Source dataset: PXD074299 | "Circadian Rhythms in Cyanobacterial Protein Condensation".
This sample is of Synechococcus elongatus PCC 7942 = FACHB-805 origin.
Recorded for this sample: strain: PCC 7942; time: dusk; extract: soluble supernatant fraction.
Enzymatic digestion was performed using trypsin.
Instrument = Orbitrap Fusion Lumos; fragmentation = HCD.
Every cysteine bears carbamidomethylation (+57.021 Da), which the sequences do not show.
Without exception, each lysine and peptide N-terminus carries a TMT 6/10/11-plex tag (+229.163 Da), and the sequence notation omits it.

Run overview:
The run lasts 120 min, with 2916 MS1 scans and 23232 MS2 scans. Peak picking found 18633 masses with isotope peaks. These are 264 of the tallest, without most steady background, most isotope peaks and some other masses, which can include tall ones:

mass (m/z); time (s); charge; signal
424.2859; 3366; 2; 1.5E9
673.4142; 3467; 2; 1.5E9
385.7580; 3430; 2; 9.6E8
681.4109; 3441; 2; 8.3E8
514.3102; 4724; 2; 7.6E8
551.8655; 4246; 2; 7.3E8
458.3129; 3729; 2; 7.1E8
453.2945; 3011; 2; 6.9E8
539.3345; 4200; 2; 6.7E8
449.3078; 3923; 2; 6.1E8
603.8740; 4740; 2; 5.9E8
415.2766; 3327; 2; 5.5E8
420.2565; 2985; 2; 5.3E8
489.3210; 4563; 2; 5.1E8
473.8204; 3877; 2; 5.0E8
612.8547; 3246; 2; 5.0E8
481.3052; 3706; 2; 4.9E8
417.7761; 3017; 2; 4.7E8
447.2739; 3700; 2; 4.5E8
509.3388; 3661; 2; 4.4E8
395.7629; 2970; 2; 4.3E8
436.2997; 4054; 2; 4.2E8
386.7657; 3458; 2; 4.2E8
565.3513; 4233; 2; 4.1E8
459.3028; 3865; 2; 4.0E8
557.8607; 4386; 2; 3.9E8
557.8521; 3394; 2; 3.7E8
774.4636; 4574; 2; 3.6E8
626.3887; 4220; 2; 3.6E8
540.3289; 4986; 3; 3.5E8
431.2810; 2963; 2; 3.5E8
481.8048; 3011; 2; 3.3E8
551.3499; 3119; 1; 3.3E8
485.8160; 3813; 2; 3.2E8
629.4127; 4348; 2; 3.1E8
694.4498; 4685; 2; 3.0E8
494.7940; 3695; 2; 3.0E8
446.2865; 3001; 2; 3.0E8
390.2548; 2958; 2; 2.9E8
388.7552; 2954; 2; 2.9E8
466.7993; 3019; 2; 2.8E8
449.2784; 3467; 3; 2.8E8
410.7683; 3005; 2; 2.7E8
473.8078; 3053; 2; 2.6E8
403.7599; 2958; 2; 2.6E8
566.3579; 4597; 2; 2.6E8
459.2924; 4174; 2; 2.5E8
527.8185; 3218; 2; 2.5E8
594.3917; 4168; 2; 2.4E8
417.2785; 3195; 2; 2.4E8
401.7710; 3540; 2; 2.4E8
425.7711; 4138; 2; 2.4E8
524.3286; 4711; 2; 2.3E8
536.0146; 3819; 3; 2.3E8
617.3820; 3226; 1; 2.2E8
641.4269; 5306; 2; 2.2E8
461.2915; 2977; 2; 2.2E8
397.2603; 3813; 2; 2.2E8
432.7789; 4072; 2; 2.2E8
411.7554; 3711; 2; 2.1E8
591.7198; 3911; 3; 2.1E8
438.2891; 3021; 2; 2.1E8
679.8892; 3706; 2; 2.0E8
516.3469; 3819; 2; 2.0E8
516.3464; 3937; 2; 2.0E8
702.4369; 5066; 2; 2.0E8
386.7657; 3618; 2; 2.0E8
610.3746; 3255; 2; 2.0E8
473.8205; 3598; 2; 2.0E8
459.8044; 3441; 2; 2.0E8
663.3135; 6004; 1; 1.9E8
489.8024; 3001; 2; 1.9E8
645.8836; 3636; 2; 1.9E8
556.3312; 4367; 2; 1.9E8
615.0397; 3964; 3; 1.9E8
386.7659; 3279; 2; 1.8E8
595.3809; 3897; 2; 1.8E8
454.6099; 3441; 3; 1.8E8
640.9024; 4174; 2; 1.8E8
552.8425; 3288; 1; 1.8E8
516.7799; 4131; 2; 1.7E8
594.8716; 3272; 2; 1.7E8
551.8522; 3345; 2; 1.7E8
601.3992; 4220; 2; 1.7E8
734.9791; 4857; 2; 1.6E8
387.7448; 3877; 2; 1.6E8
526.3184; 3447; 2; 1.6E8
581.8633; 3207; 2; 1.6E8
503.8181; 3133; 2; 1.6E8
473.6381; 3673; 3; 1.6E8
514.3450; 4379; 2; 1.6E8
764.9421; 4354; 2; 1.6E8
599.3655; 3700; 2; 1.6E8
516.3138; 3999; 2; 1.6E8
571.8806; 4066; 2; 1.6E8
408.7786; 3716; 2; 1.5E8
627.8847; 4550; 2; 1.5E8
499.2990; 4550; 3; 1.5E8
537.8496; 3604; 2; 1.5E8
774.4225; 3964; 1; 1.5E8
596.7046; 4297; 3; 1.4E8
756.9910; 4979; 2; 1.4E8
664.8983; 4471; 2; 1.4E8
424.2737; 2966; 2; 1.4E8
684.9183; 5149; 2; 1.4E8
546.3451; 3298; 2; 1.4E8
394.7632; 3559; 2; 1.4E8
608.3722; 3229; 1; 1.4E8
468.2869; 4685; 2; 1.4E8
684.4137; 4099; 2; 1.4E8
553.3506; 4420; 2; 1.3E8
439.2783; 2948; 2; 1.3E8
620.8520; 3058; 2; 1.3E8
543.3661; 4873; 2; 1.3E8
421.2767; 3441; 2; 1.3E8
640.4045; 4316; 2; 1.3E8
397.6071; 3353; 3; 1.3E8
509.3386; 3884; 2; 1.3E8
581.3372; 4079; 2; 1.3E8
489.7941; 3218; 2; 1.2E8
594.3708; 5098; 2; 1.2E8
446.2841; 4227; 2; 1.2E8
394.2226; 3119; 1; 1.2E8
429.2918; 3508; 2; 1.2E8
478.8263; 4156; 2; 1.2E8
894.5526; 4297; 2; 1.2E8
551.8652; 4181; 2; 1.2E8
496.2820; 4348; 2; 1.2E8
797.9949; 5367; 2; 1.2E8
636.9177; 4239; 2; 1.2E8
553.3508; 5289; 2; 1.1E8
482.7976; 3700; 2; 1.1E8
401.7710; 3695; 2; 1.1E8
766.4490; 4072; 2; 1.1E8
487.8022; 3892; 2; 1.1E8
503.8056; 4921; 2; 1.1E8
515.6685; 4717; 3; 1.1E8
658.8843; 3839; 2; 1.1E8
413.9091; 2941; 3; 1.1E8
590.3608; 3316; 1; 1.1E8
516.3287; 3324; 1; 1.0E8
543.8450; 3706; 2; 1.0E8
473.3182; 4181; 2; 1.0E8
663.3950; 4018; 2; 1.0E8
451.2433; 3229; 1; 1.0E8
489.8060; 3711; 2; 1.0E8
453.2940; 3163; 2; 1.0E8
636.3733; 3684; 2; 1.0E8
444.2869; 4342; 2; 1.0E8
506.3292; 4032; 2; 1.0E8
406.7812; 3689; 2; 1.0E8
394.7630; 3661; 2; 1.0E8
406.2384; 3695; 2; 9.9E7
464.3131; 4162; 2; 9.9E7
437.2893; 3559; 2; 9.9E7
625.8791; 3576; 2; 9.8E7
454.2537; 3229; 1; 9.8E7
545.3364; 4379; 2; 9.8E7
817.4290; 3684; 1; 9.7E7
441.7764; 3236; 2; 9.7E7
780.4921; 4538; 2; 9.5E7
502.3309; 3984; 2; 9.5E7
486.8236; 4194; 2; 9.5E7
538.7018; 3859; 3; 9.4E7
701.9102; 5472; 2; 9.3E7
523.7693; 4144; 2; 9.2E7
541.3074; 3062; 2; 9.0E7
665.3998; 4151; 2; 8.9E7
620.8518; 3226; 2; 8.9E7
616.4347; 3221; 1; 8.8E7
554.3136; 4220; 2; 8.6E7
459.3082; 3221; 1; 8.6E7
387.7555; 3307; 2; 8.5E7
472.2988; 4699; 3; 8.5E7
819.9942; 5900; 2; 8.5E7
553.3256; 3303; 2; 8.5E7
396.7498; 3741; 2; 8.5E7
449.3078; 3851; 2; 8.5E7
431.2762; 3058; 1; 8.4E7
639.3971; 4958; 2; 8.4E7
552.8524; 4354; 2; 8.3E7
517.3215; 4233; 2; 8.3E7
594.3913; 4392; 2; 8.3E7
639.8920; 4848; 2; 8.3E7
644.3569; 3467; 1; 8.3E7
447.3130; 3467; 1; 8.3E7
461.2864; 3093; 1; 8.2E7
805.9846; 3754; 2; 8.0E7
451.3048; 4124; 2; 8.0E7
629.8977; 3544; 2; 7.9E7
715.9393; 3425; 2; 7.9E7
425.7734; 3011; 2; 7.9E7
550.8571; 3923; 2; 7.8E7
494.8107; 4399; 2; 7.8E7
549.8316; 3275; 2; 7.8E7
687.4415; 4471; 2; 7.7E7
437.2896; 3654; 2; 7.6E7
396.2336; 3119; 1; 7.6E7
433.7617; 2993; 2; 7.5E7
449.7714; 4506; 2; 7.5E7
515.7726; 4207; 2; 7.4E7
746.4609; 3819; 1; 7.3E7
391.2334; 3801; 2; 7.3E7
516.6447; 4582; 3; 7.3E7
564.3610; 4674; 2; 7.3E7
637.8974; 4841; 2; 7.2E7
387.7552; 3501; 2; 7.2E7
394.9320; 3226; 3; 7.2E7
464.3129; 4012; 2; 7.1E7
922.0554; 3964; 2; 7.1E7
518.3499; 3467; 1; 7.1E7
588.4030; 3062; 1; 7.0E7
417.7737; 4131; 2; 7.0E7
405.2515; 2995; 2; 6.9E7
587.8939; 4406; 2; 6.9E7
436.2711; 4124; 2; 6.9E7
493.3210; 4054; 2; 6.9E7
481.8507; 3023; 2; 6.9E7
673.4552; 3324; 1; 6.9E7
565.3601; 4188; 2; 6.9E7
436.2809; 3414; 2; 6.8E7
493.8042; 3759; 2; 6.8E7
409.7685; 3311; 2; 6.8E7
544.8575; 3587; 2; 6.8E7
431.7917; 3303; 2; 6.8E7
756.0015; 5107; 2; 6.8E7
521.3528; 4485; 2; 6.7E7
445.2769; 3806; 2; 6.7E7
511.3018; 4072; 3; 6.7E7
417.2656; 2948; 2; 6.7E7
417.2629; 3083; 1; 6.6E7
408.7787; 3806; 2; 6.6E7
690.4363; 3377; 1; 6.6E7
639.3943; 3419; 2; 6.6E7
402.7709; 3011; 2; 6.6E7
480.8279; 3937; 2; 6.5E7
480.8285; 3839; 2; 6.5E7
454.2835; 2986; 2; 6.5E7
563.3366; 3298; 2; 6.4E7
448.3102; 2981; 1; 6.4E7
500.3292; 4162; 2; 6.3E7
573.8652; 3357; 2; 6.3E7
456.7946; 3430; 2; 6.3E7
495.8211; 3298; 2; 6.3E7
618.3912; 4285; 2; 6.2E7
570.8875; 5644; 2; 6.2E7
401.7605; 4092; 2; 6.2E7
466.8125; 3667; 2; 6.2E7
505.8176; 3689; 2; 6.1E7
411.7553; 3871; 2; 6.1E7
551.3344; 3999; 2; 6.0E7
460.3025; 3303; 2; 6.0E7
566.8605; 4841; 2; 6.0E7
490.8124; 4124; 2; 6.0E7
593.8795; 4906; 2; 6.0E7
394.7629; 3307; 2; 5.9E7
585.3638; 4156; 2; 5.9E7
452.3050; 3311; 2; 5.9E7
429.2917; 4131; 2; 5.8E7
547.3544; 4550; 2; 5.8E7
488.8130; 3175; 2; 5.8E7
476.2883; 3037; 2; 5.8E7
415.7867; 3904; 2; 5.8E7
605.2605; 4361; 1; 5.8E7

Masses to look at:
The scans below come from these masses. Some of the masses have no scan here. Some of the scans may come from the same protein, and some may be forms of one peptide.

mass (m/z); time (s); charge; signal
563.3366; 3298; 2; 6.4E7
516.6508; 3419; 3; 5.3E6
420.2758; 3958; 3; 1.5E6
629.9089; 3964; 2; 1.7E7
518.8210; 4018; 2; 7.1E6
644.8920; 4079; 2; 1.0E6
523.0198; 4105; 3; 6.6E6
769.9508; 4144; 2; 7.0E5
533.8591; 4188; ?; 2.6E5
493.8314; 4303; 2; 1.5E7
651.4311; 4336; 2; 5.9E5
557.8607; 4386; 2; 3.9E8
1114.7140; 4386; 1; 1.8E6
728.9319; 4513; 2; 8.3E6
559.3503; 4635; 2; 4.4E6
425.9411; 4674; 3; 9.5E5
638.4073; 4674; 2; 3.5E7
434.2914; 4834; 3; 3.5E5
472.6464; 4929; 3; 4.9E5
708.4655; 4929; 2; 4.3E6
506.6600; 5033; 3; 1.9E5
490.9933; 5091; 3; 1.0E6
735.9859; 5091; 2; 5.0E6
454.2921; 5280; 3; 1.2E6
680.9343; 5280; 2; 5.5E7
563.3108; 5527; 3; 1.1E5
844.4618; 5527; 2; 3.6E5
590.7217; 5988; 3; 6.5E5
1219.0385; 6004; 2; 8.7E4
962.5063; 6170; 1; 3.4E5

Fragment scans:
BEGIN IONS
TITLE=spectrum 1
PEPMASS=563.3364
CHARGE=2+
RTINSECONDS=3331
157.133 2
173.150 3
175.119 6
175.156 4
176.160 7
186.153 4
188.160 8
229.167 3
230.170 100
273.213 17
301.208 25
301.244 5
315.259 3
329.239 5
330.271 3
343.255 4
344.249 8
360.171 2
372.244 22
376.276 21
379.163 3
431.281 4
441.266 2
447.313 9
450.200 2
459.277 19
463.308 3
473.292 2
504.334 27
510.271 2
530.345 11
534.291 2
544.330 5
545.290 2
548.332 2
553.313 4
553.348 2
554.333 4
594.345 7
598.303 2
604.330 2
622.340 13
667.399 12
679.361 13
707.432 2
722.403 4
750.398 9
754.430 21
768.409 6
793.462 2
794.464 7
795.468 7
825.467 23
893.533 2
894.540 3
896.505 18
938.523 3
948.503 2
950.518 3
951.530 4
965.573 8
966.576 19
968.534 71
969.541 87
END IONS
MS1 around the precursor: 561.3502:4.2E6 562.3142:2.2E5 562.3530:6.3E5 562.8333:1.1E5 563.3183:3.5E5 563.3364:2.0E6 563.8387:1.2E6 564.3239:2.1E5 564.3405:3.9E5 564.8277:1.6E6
Assignment: AASYGAK
Confidence in the match: 99%
Protein: Glutathione reductase (Synpcc7942_0842, Q31PZ6)
Ions assigned:
230.170 → intact tag
273.213 → a(1)
301.208 → b(1)
344.249 → a(2)
372.244 → b(2)
376.276 → y(1)
379.163 → internal-ASYG
431.281 → a(3)
441.266 → b(3)-H2O
447.313 → y(2)
459.277 → b(3)
504.334 → y(3)
554.333 → p-H2O^2+
594.345 → a(4)
604.330 → b(4)-H2O
622.340 → b(4)
667.399 → y(4)
679.361 → b(5)
722.403 → a(6)
750.398 → b(6)
754.430 → y(5)
825.467 → y(6)

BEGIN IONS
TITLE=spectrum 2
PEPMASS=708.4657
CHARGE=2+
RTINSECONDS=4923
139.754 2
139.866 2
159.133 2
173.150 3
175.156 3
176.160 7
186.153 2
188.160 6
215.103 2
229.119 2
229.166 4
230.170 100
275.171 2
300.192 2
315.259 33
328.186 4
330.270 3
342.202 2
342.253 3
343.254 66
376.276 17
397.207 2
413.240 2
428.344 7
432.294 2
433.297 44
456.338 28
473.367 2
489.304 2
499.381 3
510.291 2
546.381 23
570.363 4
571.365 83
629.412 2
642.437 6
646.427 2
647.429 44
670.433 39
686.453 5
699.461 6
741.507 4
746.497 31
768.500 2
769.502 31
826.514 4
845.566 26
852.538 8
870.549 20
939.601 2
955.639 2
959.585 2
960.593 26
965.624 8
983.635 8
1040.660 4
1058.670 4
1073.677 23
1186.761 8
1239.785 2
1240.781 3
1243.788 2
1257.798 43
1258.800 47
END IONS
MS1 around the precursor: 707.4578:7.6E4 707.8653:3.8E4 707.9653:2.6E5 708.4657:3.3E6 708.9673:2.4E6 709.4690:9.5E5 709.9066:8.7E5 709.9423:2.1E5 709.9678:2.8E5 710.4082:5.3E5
Assignment: LIDVVTIGK
Confidence in the match: 99%
Protein: Potassium-transporting ATPase ATP-binding subunit (kdpB, Q31MM0)
Ions assigned:
215.103 → internal-DV
229.119 → internal-ID
230.170 → intact tag
300.192 → internal-VVT
315.259 → a(1)
328.186 → internal-IDV
343.254 → b(1)
376.276 → y(1)
428.344 → a(2)
433.297 → y(2)
456.338 → b(2)
546.381 → y(3)
571.365 → b(3)
629.412 → y(4)-H2O
642.437 → a(4)
647.429 → y(4)
670.433 → b(4)
699.461 → p-H2O^2+
741.507 → a(5)
746.497 → y(5)
769.502 → b(5)
845.566 → y(6)
852.538 → b(6)-H2O
870.549 → b(6)
955.639 → a(7)
960.593 → y(7)
965.624 → b(7)-H2O
983.635 → b(7)
1040.660 → b(8)
1073.677 → y(8)

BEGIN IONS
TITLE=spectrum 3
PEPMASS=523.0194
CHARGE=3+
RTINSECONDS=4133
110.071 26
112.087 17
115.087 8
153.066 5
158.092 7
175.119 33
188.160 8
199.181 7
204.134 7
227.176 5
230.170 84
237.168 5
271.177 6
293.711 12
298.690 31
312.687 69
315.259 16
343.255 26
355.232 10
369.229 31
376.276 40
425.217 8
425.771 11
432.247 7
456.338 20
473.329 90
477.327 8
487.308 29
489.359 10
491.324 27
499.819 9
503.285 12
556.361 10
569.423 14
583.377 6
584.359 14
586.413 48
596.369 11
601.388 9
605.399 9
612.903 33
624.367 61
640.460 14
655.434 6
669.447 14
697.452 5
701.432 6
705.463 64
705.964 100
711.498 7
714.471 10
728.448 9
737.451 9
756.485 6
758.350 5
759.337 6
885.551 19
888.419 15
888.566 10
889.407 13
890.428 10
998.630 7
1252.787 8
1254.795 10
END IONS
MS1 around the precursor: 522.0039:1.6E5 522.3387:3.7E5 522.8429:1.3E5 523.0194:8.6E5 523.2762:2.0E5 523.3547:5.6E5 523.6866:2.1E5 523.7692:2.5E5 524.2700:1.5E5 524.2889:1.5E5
Assignment: ILIAAGGRPIK
Confidence in the match: 99%
Protein: Glutathione reductase (Synpcc7942_0842, Q31PZ6)
Ions assigned:
112.087 → R-NH3 immonium
230.170 → intact tag
293.711 → y(3)^2+
315.259 → a(1)
343.255 → b(1)
376.276 → y(1)
456.338 → b(2)
489.359 → y(2)
491.324 → b(8)^2+
499.819 → y(8)^2+
556.361 → y(9)^2+
569.423 → b(3)
586.413 → y(3)
612.903 → y(10)^2+
640.460 → b(4)
711.498 → b(5)
998.630 → y(8)

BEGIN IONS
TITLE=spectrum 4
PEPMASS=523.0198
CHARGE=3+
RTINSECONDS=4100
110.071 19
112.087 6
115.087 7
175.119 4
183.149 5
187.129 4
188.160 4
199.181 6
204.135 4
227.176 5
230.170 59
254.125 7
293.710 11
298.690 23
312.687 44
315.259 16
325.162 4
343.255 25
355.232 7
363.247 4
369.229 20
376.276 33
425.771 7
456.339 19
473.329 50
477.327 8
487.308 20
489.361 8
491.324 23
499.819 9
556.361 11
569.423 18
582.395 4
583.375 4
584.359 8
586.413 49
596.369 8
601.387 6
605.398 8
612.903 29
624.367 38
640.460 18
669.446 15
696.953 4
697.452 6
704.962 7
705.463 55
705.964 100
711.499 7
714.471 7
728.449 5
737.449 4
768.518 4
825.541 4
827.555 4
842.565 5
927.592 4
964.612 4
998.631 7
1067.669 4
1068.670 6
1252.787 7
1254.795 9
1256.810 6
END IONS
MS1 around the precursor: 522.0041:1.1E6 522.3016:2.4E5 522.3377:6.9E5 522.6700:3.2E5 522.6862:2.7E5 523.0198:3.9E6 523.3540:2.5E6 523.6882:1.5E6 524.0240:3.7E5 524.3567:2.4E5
Same precursor as scan 3. The peaks in common include scan 3's y(1), y(2), y(3), y(3)^2+, y(8), y(8)^2+, y(9)^2+ and y(10)^2+.
Assignment: ILIAAGGRPIK
Confidence in the match: 99%
Protein: Glutathione reductase (Synpcc7942_0842, Q31PZ6)
Ions assigned:
112.087 → R-NH3 immonium
230.170 → intact tag
293.710 → y(3)^2+
315.259 → a(1)
343.255 → b(1)
363.247 → y(4)-NH3^2+
376.276 → y(1)
456.339 → b(2)
489.361 → y(2)
491.324 → b(8)^2+
499.819 → y(8)^2+
556.361 → y(9)^2+
569.423 → b(3)
586.413 → y(3)
612.903 → y(10)^2+
640.460 → b(4)
711.499 → b(5)
768.518 → b(6)
825.541 → b(7)
927.592 → y(7)
964.612 → b(8)-NH3
998.631 → y(8)

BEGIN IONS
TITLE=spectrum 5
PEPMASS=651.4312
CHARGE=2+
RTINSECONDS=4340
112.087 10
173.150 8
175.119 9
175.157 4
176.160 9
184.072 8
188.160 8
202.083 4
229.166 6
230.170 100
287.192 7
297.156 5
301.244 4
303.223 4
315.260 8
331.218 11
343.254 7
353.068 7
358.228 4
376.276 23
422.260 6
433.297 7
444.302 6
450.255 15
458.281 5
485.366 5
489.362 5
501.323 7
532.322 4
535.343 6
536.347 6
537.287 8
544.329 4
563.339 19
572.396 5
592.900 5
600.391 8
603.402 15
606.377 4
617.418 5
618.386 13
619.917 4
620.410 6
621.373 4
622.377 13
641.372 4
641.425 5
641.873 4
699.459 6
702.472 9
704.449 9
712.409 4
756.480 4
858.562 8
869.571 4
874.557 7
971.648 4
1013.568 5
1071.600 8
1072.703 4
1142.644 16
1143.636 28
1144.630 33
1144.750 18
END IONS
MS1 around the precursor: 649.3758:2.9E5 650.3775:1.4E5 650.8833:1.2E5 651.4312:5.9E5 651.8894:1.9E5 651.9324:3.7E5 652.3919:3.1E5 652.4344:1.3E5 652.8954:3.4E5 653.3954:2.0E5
Assignment: TLGVVGLGK
Confidence in the match: 99%
Protein: D-3-phosphoglycerate dehydrogenase (Synpcc7942_1501, Q31N38)
Ions assigned:
230.170 → intact tag
303.223 → a(1)
331.218 → b(1)
376.276 → y(1)
433.297 → y(2)
444.302 → b(2)
501.323 → b(3)
572.396 → a(4)
600.391 → b(4)
603.402 → y(4)
699.459 → b(5)
702.472 → y(5)
756.480 → b(6)
858.562 → y(7)
869.571 → b(7)
971.648 → y(8)

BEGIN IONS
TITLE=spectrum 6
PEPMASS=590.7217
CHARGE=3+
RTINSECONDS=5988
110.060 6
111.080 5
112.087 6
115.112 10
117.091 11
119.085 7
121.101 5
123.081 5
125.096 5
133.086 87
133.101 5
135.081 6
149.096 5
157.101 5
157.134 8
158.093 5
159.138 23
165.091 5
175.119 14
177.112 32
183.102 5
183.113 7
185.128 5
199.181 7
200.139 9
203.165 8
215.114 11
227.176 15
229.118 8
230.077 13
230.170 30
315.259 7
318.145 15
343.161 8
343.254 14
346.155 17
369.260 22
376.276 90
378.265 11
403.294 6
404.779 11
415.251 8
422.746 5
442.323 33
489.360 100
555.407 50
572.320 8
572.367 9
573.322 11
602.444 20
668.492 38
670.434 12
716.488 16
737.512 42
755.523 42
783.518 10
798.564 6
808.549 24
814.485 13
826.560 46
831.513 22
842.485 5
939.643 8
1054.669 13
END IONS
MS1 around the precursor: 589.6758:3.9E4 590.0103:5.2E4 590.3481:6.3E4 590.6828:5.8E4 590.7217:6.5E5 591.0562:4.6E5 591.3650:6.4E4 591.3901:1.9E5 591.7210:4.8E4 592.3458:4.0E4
Assignment: IVLLSAIDNLIK
Confidence in the match: 99%
Protein: N-acetyl-gamma-glutamyl-phosphate reductase (argC, Q31NA6)
Ions assigned:
157.134 → internal-AI-CO
185.128 → internal-AI
199.181 → internal-LL-CO
227.176 → internal-LL
229.118 → internal-ID
230.077 → internal-DN
230.170 → intact tag
315.259 → a(1)
343.161 → internal-IDN
343.254 → b(1)
376.276 → y(1)
442.323 → b(2)
489.360 → y(2)
555.407 → b(3)
602.444 → y(3)
668.492 → b(4)
716.488 → y(4)
737.512 → b(5)-H2O
755.523 → b(5)
798.564 → a(6)
808.549 → b(6)-H2O
814.485 → y(5)-NH3
826.560 → b(6)
831.513 → y(5)
939.643 → b(7)
1054.669 → b(8)

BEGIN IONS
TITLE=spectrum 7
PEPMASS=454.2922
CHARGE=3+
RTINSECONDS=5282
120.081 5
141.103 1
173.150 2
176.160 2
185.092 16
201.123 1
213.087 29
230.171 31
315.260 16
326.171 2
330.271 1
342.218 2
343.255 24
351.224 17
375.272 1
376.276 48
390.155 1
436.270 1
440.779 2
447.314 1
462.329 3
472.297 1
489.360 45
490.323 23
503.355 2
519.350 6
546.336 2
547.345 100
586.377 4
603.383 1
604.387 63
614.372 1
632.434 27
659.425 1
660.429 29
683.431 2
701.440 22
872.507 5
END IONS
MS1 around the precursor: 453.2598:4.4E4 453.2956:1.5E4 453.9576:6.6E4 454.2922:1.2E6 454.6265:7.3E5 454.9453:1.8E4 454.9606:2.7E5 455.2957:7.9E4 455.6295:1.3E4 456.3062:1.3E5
Assignment: IFGLPDLK
Confidence in the match: 99%
Protein: Aspartate-semialdehyde dehydrogenase (asd, Q31M41)
Ions assigned:
120.081 → F immonium
185.092 → internal-PD-CO
213.087 → internal-PD
230.171 → intact tag
315.260 → a(1)
326.171 → internal-LPD
342.218 → y(4)-H2O^2+
343.255 → b(1)
351.224 → y(4)^2+
376.276 → y(1)
462.329 → a(2)
489.360 → y(2)
490.323 → b(2)
519.350 → a(3)
547.345 → b(3)
586.377 → y(3)-H2O
604.387 → y(3)
632.434 → a(4)
660.429 → b(4)
683.431 → y(4)-H2O
701.440 → y(4)
872.507 → b(6)

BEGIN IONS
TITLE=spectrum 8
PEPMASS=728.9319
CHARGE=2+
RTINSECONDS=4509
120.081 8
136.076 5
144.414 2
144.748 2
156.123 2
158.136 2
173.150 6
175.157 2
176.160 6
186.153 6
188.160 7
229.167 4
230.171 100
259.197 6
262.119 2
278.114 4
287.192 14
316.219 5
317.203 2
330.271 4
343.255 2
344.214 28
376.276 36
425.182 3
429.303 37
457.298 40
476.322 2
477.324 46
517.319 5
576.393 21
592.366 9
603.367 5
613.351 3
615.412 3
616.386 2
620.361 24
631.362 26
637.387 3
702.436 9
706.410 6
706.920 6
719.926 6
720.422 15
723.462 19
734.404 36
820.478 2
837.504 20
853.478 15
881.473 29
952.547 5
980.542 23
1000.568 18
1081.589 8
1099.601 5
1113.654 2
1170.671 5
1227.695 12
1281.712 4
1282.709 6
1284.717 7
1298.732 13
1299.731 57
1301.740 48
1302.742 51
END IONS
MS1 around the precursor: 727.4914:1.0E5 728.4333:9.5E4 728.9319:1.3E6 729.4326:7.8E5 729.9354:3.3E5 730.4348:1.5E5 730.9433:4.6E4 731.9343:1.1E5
Assignment: GGIYNFVTK
Confidence in the match: 99%
Protein: Iron-regulated ABC transporter membrane component SufB (Synpcc7942_1735, Q31MF4)
Ions assigned:
120.081 → F immonium
136.076 → Y immonium
230.171 → intact tag
259.197 → a(1)
262.119 → internal-NF
278.114 → internal-YN
287.192 → b(1)
316.219 → a(2)
344.214 → b(2)
376.276 → y(1)
425.182 → internal-YNF
429.303 → a(3)
457.298 → b(3)
477.324 → y(2)
576.393 → y(3)
592.366 → a(4)
620.361 → b(4)
706.410 → a(5)
719.926 → p-H2O^2+
720.422 → p-NH3^2+
723.462 → y(4)
734.404 → b(5)
820.478 → y(5)-NH3
837.504 → y(5)
853.478 → a(6)
881.473 → b(6)
952.547 → a(7)
980.542 → b(7)
1000.568 → y(6)
1081.589 → b(8)
1113.654 → y(7)
1170.671 → y(8)

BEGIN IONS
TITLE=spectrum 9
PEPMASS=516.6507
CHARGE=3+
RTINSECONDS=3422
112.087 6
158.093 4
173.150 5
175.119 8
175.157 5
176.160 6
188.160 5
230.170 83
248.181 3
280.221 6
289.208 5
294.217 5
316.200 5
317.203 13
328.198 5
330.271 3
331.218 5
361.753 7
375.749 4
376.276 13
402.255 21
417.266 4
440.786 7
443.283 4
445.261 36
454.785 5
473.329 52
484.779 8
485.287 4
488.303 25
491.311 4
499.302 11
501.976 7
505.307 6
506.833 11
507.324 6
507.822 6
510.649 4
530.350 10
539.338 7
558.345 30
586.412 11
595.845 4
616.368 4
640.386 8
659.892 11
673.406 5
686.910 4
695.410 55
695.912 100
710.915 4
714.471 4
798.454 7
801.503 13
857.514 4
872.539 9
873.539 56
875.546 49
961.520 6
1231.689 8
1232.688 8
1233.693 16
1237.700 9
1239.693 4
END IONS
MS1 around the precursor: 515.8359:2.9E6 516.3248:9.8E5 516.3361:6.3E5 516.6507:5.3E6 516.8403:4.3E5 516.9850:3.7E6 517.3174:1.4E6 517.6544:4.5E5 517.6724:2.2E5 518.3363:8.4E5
Assignment: KYGTTYK
Confidence in the match: 90%
Protein: Geranylgeranyl reductase (Synpcc7942_0385, Q31RA2)
Ions assigned:
230.170 → intact tag
294.217 → b(1)^2+
375.749 → b(2)^2+
376.276 → y(1)
454.785 → b(4)^2+
505.307 → b(5)^2+
510.649 → p-H2O^3+
539.338 → y(2)
640.386 → y(3)
798.454 → y(5)
961.520 → y(6)

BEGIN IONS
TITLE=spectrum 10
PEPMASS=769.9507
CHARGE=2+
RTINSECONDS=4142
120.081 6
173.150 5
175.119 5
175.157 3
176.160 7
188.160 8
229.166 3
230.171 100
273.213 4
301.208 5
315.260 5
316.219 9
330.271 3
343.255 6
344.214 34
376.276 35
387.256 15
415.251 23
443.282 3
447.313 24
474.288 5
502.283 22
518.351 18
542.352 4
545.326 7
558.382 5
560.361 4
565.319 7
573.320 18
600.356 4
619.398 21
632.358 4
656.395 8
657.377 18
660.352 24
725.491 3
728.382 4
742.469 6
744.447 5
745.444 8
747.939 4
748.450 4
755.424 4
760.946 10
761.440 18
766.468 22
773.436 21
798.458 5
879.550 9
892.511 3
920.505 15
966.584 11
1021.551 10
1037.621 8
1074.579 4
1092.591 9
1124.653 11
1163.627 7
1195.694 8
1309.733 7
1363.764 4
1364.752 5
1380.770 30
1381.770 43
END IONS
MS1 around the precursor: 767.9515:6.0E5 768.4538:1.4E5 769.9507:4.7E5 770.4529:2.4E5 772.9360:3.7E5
Assignment: NASASLFTAAK
Confidence in the match: 99%
Protein: Succinate dehydrogenase subunit B (Synpcc7942_1533, Q31N06)
Ions assigned:
120.081 → F immonium
230.171 → intact tag
316.219 → a(1)
344.214 → b(1)
376.276 → y(1)
387.256 → a(2)
415.251 → b(2)
447.313 → y(2)
474.288 → a(3)
502.283 → b(3)
518.351 → y(3)
545.326 → a(4)
573.320 → b(4)
619.398 → y(4)
632.358 → a(5)
660.352 → b(5)
745.444 → a(6)
748.450 → y(5)-H2O
755.424 → b(6)-H2O
760.946 → p-H2O^2+
761.440 → p-NH3^2+
766.468 → y(5)
773.436 → b(6)
879.550 → y(6)
892.511 → a(7)
920.505 → b(7)
966.584 → y(7)
1021.551 → b(8)
1037.621 → y(8)
1074.579 → b(9)-H2O
1092.591 → b(9)
1124.653 → y(9)
1163.627 → b(10)
1195.694 → y(10)

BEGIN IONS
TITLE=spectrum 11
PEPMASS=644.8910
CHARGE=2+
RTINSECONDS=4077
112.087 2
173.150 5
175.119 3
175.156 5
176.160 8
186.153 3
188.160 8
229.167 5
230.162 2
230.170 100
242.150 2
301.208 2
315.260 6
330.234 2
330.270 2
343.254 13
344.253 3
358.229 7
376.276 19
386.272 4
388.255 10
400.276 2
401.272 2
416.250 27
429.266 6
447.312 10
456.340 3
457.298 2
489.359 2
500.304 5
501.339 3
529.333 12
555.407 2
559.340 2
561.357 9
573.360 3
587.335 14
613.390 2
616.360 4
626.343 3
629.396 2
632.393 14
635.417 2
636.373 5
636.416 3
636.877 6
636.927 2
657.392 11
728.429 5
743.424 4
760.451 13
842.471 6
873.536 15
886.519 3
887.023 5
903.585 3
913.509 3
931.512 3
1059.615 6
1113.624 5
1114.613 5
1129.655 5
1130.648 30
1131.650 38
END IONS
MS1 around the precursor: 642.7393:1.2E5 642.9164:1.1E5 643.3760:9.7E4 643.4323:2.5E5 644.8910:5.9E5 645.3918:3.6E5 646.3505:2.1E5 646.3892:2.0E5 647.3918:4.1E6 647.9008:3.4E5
Assignment: WLQANAK
Confidence in the match: 99%
Protein: VanY D-Ala-D-Ala carboxypeptidase. Metallo peptidase. MEROPS family M15B (Synpcc7942_1672, Q31ML7)
Ions assigned:
230.170 → intact tag
376.276 → y(1)
388.255 → a(1)
416.250 → b(1)
447.312 → y(2)
501.339 → a(2)
529.333 → b(2)
561.357 → y(3)
629.396 → a(3)
632.393 → y(4)
636.373 → p-NH3^2+
636.877 → p-NH3^2+ M+1
657.392 → b(3)
728.429 → b(4)
743.424 → y(5)-NH3
760.451 → y(5)
842.471 → b(5)
873.536 → y(6)
913.509 → b(6)

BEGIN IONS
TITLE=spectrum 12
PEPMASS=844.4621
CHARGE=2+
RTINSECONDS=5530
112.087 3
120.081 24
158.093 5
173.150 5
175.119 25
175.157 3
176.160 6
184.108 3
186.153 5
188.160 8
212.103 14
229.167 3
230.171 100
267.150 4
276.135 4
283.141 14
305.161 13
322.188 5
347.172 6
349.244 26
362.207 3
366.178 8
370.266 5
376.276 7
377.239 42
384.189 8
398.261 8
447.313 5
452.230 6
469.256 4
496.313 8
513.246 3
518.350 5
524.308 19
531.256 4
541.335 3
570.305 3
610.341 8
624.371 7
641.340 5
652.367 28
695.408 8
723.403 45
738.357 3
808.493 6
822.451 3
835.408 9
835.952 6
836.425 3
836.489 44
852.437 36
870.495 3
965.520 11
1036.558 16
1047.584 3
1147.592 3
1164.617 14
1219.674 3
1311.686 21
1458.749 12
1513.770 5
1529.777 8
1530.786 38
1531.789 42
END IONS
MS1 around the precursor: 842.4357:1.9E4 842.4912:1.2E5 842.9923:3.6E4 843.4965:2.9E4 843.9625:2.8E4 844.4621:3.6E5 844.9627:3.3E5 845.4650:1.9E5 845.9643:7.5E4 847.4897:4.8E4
Assignment: FFQALPNATFFR
Confidence in the match: 99%
Protein: DUF3370 domain-containing protein (Synpcc7942_1604, Q31MT5)
Ions assigned:
112.087 → R-NH3 immonium
120.081 → F immonium
158.093 → y(1)-NH3
175.119 → y(1)
184.108 → internal-PN-CO
212.103 → internal-PN
230.171 → intact tag
276.135 → internal-FQ
283.141 → internal-PNA
305.161 → y(2)-NH3
322.188 → y(2)
347.172 → internal-FQA
349.244 → a(1)
377.239 → b(1)
384.189 → internal-PNAT
452.230 → y(3)-NH3
469.256 → y(3)
496.313 → a(2)
524.308 → b(2)
531.256 → internal-PNATF
570.305 → y(4)
624.371 → a(3)
641.340 → y(5)
652.367 → b(3)
695.408 → a(4)
723.403 → b(4)
738.357 → y(6)-NH3
808.493 → a(5)
835.408 → y(7)-NH3
835.952 → p-NH3^2+
836.425 → y(7)-NH3 M+1
836.489 → b(5)
852.437 → y(7)
965.520 → y(8)
1036.558 → y(9)
1047.584 → b(7)
1147.592 → y(10)-NH3
1164.617 → y(10)
1219.674 → b(9)
1311.686 → y(11)

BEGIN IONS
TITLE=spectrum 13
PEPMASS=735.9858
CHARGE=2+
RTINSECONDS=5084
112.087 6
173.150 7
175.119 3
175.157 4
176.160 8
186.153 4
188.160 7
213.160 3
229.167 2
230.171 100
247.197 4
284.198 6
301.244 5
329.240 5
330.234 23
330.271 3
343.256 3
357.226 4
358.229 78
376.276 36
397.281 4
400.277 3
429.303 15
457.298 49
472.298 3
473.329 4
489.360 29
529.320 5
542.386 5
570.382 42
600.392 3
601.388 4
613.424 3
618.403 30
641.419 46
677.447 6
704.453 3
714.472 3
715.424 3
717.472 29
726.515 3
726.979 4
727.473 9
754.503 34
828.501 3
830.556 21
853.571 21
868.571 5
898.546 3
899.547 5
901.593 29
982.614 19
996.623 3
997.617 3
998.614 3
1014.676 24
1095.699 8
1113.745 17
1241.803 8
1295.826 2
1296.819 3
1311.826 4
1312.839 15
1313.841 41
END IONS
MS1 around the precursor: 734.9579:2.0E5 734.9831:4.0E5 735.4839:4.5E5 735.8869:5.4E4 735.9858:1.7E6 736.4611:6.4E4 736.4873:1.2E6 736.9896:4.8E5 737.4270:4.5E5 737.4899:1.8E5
Assignment: QVLALVELK
Confidence in the match: 99%
Protein: Polyphosphate kinase (ppk, Q31MX3)
Ions assigned:
213.160 → internal-VL
230.171 → intact tag
284.198 → internal-VLA
330.234 → a(1)
358.229 → b(1)
376.276 → y(1)
397.281 → internal-VLAL
429.303 → a(2)
457.298 → b(2)
489.360 → y(2)
542.386 → a(3)
570.382 → b(3)
600.392 → y(3)-H2O
613.424 → a(4)
618.403 → y(3)
641.419 → b(4)
717.472 → y(4)
726.515 → a(5)
726.979 → p-H2O^2+
727.473 → p-NH3^2+
754.503 → b(5)
830.556 → y(5)
853.571 → b(6)
901.593 → y(6)
982.614 → b(7)
1014.676 → y(7)
1095.699 → b(8)
1113.745 → y(8)
Probably mixed in: VAELLIQKP, charge 2, m/z 734.98; its peaks: b(2) 400.277, y(2) 473.329, b(3) 529.320, y(3) 601.388, y(4) 714.472, b(6) 868.571, b(7) 996.623

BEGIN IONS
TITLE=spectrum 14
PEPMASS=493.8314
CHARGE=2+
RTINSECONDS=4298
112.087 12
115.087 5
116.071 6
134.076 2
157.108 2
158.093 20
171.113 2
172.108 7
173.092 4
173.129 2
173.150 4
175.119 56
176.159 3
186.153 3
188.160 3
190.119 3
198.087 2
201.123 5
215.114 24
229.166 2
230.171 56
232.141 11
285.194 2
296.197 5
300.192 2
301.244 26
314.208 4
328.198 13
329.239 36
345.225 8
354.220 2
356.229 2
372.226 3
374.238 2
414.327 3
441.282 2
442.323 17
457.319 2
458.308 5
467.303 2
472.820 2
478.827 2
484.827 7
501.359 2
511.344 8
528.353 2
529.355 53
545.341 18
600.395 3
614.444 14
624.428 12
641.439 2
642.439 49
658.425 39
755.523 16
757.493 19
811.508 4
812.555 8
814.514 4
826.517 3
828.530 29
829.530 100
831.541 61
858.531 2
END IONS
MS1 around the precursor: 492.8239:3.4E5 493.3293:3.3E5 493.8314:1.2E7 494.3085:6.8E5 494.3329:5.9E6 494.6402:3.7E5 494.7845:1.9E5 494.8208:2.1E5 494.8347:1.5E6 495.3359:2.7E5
Assignment: VISIIGR
Confidence in the match: 99%
Protein: Polyphosphate kinase (ppk, Q31MX3)
Ions assigned:
112.087 → R-NH3 immonium
157.108 → y(1)-H2O
158.093 → y(1)-NH3
171.113 → internal-IG
173.129 → internal-IS-CO
175.119 → y(1)
201.123 → internal-IS
215.114 → y(2)-NH3
230.171 → intact tag
232.141 → y(2)
296.197 → internal-ISI-H2O
301.244 → a(1)
314.208 → internal-ISI
328.198 → y(3)-NH3
329.239 → b(1)
345.225 → y(3)
414.327 → a(2)
441.282 → y(4)-NH3
442.323 → b(2)
458.308 → y(4)
484.827 → p-H2O^2+
501.359 → a(3)
511.344 → b(3)-H2O
529.355 → b(3)
545.341 → y(5)
614.444 → a(4)
624.428 → b(4)-H2O
642.439 → b(4)
658.425 → y(6)
755.523 → b(5)

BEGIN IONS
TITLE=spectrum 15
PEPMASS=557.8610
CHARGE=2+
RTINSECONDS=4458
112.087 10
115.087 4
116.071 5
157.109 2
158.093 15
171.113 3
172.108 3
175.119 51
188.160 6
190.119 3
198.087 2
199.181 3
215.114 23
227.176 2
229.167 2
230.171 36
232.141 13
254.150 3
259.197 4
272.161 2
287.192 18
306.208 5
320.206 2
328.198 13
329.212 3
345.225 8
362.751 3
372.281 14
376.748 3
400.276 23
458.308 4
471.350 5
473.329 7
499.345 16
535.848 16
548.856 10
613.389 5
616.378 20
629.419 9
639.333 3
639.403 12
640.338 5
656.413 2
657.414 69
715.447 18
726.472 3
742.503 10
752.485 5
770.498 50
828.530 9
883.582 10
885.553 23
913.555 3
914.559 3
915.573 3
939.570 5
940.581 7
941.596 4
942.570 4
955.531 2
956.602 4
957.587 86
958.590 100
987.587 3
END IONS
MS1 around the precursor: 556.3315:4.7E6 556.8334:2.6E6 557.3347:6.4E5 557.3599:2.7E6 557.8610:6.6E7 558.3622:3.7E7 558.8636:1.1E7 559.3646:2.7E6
Assignment: GLVGTIIGR
Confidence in the match: 99%
Protein: Nucleoside diphosphate kinase (ndk, P50590)
Ions assigned:
112.087 → R-NH3 immonium
157.109 → y(1)-H2O
158.093 → y(1)-NH3
171.113 → internal-IG
175.119 → y(1)
199.181 → internal-II-CO
215.114 → y(2)-NH3
227.176 → internal-II
230.171 → intact tag
232.141 → y(2)
254.150 → internal-GTI-H2O
259.197 → a(1)
272.161 → internal-GTI
287.192 → b(1)
328.198 → y(3)-NH3
345.225 → y(3)
372.281 → a(2)
400.276 → b(2)
458.308 → y(4)
471.350 → a(3)
499.345 → b(3)
548.856 → p-H2O^2+
616.378 → y(6)
629.419 → a(5)
639.403 → b(5)-H2O
657.414 → b(5)
715.447 → y(7)
742.503 → a(6)
752.485 → b(6)-H2O
770.498 → b(6)
828.530 → y(8)
883.582 → b(7)

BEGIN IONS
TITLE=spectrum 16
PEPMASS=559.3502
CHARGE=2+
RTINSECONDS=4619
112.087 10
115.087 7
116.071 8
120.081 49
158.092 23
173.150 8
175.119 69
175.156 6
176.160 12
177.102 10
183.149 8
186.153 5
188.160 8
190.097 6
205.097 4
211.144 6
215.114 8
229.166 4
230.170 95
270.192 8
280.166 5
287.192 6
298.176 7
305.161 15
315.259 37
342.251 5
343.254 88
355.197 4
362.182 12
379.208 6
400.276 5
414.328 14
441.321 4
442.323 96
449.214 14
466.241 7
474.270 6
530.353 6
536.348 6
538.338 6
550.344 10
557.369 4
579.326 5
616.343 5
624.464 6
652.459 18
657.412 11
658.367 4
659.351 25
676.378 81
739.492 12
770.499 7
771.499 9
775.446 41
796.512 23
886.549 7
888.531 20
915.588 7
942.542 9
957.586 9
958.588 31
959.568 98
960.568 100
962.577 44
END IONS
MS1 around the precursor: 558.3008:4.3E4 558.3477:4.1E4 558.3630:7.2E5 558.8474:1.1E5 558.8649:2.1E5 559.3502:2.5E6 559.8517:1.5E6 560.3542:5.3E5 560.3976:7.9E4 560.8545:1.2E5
Assignment: LVPLSGFR
Confidence in the match: 99%
Protein: VanY D-Ala-D-Ala carboxypeptidase. Metallo peptidase. MEROPS family M15B (Synpcc7942_1672, Q31ML7)
Ions assigned:
112.087 → R-NH3 immonium
120.081 → F immonium
158.092 → y(1)-NH3
175.119 → y(1)
177.102 → internal-GF-CO
183.149 → internal-PL-CO
205.097 → internal-GF
211.144 → internal-PL
230.170 → intact tag
280.166 → internal-PLS-H2O
298.176 → internal-PLS
305.161 → y(2)-NH3
315.259 → a(1)
343.254 → b(1)
355.197 → internal-PLSG
362.182 → y(3)-NH3
379.208 → y(3)
414.328 → a(2)
442.323 → b(2)
449.214 → y(4)-NH3
466.241 → y(4)
550.344 → p-H2O^2+
579.326 → y(5)
624.464 → a(4)
652.459 → b(4)
658.367 → y(6)-H2O
659.351 → y(6)-NH3
676.378 → y(6)
739.492 → b(5)
775.446 → y(7)
796.512 → b(6)

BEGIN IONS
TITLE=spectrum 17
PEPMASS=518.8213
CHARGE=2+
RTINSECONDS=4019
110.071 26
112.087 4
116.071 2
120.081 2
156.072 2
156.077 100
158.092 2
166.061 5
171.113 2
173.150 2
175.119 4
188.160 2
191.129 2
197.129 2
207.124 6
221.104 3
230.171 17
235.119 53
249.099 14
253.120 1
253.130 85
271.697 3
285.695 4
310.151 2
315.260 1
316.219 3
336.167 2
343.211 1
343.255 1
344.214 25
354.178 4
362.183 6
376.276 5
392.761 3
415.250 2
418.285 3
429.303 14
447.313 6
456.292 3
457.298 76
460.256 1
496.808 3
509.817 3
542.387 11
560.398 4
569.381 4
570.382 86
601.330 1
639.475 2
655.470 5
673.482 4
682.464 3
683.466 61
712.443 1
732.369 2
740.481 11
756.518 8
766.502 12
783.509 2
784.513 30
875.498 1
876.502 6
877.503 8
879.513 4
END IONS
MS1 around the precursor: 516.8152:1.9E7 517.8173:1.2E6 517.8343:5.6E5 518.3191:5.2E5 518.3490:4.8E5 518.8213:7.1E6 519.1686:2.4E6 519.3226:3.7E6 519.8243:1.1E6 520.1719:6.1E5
Assignment: NLILTPH
Confidence in the match: 50%
Competing matches: NLLITPH (prob. 50%)
Protein: D-3-phosphoglycerate dehydrogenase (Synpcc7942_1501, Q31N38)
Ions assigned for the first candidate:
110.071 → H immonium
156.077 → y(1)
230.171 → intact tag
235.119 → y(2)-H2O
253.130 → y(2)
316.219 → a(1)
336.167 → y(3)-H2O
344.214 → b(1)
354.178 → y(3)
429.303 → a(2)
457.298 → b(2)
509.817 → p-H2O^2+
542.387 → a(3)
570.382 → b(3)
655.470 → a(4)
683.466 → b(4)
756.518 → a(5)
766.502 → b(5)-H2O
784.513 → b(5)

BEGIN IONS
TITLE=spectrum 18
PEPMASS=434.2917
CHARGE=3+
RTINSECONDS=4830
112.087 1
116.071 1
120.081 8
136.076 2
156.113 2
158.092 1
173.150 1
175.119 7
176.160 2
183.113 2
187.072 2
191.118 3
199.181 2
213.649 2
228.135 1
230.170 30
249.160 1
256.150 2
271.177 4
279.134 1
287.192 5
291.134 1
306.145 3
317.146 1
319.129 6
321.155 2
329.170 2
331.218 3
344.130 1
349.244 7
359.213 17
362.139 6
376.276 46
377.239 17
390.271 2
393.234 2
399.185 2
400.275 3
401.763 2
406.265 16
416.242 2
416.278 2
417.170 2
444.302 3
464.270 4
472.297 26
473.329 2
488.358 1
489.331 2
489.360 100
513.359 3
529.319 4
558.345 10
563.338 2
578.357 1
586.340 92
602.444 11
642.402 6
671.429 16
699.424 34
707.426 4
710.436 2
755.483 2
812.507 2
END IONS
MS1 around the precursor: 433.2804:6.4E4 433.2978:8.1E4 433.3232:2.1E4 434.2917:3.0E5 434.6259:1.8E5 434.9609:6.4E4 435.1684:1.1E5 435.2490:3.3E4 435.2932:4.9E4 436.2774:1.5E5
Assignment: ELNLILK
Confidence in the match: 99%
Protein: Translation initiation factor IF-2 (infB, Q31LL9)
Ions assigned:
228.135 → internal-LN
230.170 → intact tag
331.218 → a(1)
359.213 → b(1)
376.276 → y(1)
444.302 → a(2)
472.297 → b(2)
489.360 → y(2)
558.345 → a(3)
586.340 → b(3)
602.444 → y(3)
671.429 → a(4)
699.424 → b(4)
812.507 → b(5)

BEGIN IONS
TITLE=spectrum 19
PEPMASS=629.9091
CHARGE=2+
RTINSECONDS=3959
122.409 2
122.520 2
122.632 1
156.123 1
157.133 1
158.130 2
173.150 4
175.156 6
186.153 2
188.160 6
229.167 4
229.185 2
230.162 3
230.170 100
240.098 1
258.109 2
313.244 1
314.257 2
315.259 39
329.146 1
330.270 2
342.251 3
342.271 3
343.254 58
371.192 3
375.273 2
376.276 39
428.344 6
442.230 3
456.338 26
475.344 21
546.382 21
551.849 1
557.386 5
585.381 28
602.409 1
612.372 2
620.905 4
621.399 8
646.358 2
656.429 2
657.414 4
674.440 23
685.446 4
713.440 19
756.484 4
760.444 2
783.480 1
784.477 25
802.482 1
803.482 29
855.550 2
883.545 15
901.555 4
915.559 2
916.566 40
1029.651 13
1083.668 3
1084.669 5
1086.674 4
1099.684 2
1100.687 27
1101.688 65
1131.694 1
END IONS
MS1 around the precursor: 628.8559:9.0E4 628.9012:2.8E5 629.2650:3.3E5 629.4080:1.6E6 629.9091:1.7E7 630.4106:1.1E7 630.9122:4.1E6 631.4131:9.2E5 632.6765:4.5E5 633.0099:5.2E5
Assignment: IIEQAVK
Confidence in the match: 99%
Protein: Large ribosomal subunit protein uL13 (rplM, Q31L33)
Ions assigned:
230.170 → intact tag
240.098 → internal-EQ-H2O
258.109 → internal-EQ
315.259 → a(1)
329.146 → internal-EQA
343.254 → b(1)
371.192 → internal-IEQ
376.276 → y(1)
428.344 → a(2)
442.230 → internal-IEQA
456.338 → b(2)
475.344 → y(2)
546.382 → y(3)
557.386 → a(3)
585.381 → b(3)
620.905 → p-H2O^2+
621.399 → p-NH3^2+
656.429 → y(4)-H2O
657.414 → y(4)-NH3
674.440 → y(4)
685.446 → a(4)
713.440 → b(4)
756.484 → a(5)
784.477 → b(5)
803.482 → y(5)
855.550 → a(6)
883.545 → b(6)
916.566 → y(6)

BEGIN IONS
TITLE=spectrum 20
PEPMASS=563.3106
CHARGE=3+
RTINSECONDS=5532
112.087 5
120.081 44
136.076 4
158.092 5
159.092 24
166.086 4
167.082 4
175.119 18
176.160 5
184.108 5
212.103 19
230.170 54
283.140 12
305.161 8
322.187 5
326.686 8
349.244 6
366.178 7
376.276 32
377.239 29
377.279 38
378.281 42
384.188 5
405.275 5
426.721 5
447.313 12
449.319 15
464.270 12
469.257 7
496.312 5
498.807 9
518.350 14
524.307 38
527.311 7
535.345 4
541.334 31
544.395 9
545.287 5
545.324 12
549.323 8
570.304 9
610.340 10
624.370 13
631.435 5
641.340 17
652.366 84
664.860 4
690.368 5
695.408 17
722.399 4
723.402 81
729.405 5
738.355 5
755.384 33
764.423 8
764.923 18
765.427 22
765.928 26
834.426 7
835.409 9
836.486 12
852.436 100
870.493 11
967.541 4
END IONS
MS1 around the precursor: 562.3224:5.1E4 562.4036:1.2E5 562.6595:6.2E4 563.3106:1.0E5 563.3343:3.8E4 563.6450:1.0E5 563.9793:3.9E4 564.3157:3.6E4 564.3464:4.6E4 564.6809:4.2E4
The same neutral mass as scan 12, in a different charge state and at about the same time. Shared peaks include that scan's b(4), b(5), y(1), y(2), y(3), y(4), y(5) and y(7).
Assignment: FFQALPNATFFR
Confidence in the match: 99%
Protein: DUF3370 domain-containing protein (Synpcc7942_1604, Q31MT5)
Ions assigned:
112.087 → R-NH3 immonium
120.081 → F immonium
158.092 → y(1)-NH3
175.119 → y(1)
184.108 → internal-PN-CO
212.103 → internal-PN
230.170 → intact tag
283.140 → internal-PNA
305.161 → y(2)-NH3
322.187 → y(2)
349.244 → a(1)
377.239 → b(1)
384.188 → internal-PNAT
426.721 → y(7)^2+
469.257 → y(3)
496.312 → a(2)
524.307 → b(2)
570.304 → y(4)
624.370 → a(3)
641.340 → y(5)
652.366 → b(3)
695.408 → a(4)
723.402 → b(4)
738.355 → y(6)-NH3
755.384 → y(6)
834.426 → y(7)-H2O
835.409 → y(7)-NH3
836.486 → b(5)
852.436 → y(7)

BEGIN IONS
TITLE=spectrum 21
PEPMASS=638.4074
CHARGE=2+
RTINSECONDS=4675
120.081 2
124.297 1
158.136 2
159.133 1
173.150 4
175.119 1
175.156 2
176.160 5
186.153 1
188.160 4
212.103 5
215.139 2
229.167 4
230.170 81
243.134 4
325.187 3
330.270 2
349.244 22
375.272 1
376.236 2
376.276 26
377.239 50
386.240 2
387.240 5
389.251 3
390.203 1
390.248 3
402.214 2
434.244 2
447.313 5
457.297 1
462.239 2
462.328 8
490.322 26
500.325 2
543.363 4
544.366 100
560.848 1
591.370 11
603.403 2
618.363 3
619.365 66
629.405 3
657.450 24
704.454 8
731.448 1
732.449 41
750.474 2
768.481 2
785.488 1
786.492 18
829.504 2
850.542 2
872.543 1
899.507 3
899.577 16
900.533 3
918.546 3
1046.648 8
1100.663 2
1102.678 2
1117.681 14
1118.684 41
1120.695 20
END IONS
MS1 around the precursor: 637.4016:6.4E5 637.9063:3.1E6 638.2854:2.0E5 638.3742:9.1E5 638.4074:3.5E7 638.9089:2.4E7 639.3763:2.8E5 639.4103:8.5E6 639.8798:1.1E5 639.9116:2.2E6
Assignment: FIELPAK
Confidence in the match: 99%
Protein: Polyphosphate kinase (ppk, Q31MX3)
Ions assigned:
120.081 → F immonium
215.139 → internal-IE-CO
230.170 → intact tag
243.134 → internal-IE
349.244 → a(1)
376.276 → y(1)
377.239 → b(1)
447.313 → y(2)
462.328 → a(2)
490.322 → b(2)
544.366 → y(3)
591.370 → a(3)
619.365 → b(3)
629.405 → p-H2O^2+
657.450 → y(4)
704.454 → a(4)
732.449 → b(4)
768.481 → y(5)-H2O
786.492 → y(5)
829.504 → b(5)
872.543 → a(6)
899.577 → y(6)
900.533 → b(6)

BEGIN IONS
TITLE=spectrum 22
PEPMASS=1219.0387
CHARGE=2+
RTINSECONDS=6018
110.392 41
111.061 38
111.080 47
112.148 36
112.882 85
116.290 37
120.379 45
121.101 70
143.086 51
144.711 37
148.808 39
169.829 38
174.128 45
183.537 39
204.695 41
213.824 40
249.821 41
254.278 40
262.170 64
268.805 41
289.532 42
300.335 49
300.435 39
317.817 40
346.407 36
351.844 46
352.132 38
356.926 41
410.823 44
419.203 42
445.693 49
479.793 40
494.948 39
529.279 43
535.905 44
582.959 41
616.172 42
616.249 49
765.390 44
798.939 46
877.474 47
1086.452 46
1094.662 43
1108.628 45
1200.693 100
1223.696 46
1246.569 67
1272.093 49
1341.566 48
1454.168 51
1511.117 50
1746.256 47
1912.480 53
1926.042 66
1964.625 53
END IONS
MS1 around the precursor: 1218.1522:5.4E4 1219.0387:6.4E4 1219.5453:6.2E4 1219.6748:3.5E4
Assignment: no confident match

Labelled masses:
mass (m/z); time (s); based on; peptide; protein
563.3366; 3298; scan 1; AASYGAK; Glutathione reductase (Q31PZ6)
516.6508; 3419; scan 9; KYGTTYK; Geranylgeranyl reductase (Q31RA2)
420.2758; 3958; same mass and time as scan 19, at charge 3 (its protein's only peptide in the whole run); IIEQAVK; rplM (rests on one peptide)
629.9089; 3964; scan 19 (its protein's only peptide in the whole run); IIEQAVK; rplM (rests on one peptide)
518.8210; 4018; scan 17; NLILTPH (I or L uncertain); D-3-phosphoglycerate dehydrogenase (Q31N38)
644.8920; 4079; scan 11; WLQANAK; VanY D-Ala-D-Ala carboxypeptidase. Metallo peptidase. MEROPS family M15B (Q31ML7)
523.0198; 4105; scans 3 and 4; ILIAAGGRPIK; Glutathione reductase (Q31PZ6)
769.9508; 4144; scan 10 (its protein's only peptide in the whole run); NASASLFTAAK; Succinate dehydrogenase subunit B (Q31N06) (rests on one peptide)
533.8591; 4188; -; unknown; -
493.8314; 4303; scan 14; VISIIGR; ppk
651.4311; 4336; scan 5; TLGVVGLGK; D-3-phosphoglycerate dehydrogenase (Q31N38)
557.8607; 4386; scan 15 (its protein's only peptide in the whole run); GLVGTIIGR; ndk (rests on one peptide)
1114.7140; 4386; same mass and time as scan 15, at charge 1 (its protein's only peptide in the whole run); GLVGTIIGR; ndk (rests on one peptide)
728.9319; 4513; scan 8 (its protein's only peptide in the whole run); GGIYNFVTK; Iron-regulated ABC transporter membrane component SufB (Q31MF4) (rests on one peptide)
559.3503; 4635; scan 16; LVPLSGFR; VanY D-Ala-D-Ala carboxypeptidase. Metallo peptidase. MEROPS family M15B (Q31ML7)
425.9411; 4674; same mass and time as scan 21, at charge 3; FIELPAK; ppk
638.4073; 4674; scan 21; FIELPAK; ppk
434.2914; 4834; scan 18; ELNLILK; infB
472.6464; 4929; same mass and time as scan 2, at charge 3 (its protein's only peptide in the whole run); LIDVVTIGK; kdpB (rests on one peptide)
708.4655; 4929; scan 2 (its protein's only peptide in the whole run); LIDVVTIGK; kdpB (rests on one peptide)
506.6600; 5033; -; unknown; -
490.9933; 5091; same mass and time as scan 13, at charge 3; QVLALVELK; ppk
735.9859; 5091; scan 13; QVLALVELK; ppk
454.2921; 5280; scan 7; IFGLPDLK; asd
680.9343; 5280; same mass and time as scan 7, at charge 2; IFGLPDLK; asd
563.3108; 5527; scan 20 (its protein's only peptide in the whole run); FFQALPNATFFR; DUF3370 domain-containing protein (Q31MT5) (rests on one peptide)
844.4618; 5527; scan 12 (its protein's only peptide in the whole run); FFQALPNATFFR; DUF3370 domain-containing protein (Q31MT5) (rests on one peptide)
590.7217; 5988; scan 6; IVLLSAIDNLIK; argC
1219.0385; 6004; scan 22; unknown; -
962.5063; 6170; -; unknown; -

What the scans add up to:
- Scans 1, 3 and 4: 2 peptides of Glutathione reductase (Synpcc7942_0842, Q31PZ6). These scans cover residues 23-29 and 134-144 of its 446 residues.
- Scans 5 and 17: 2 peptides of D-3-phosphoglycerate dehydrogenase (Synpcc7942_1501, Q31N38). These scans cover residues 158-166 and 290-296 of its 546 residues.
- Scans 11 and 16: 2 peptides of VanY D-Ala-D-Ala carboxypeptidase. Metallo peptidase. MEROPS family M15B (Synpcc7942_1672, Q31ML7). These scans cover residues 118-125 and 190-196 of its 241 residues.
- Scans 13, 14 and 21: 3 peptides of Polyphosphate kinase (ppk, Q31MX3). These scans cover residues 208-214, 440-448 and 627-633 of its 731 residues.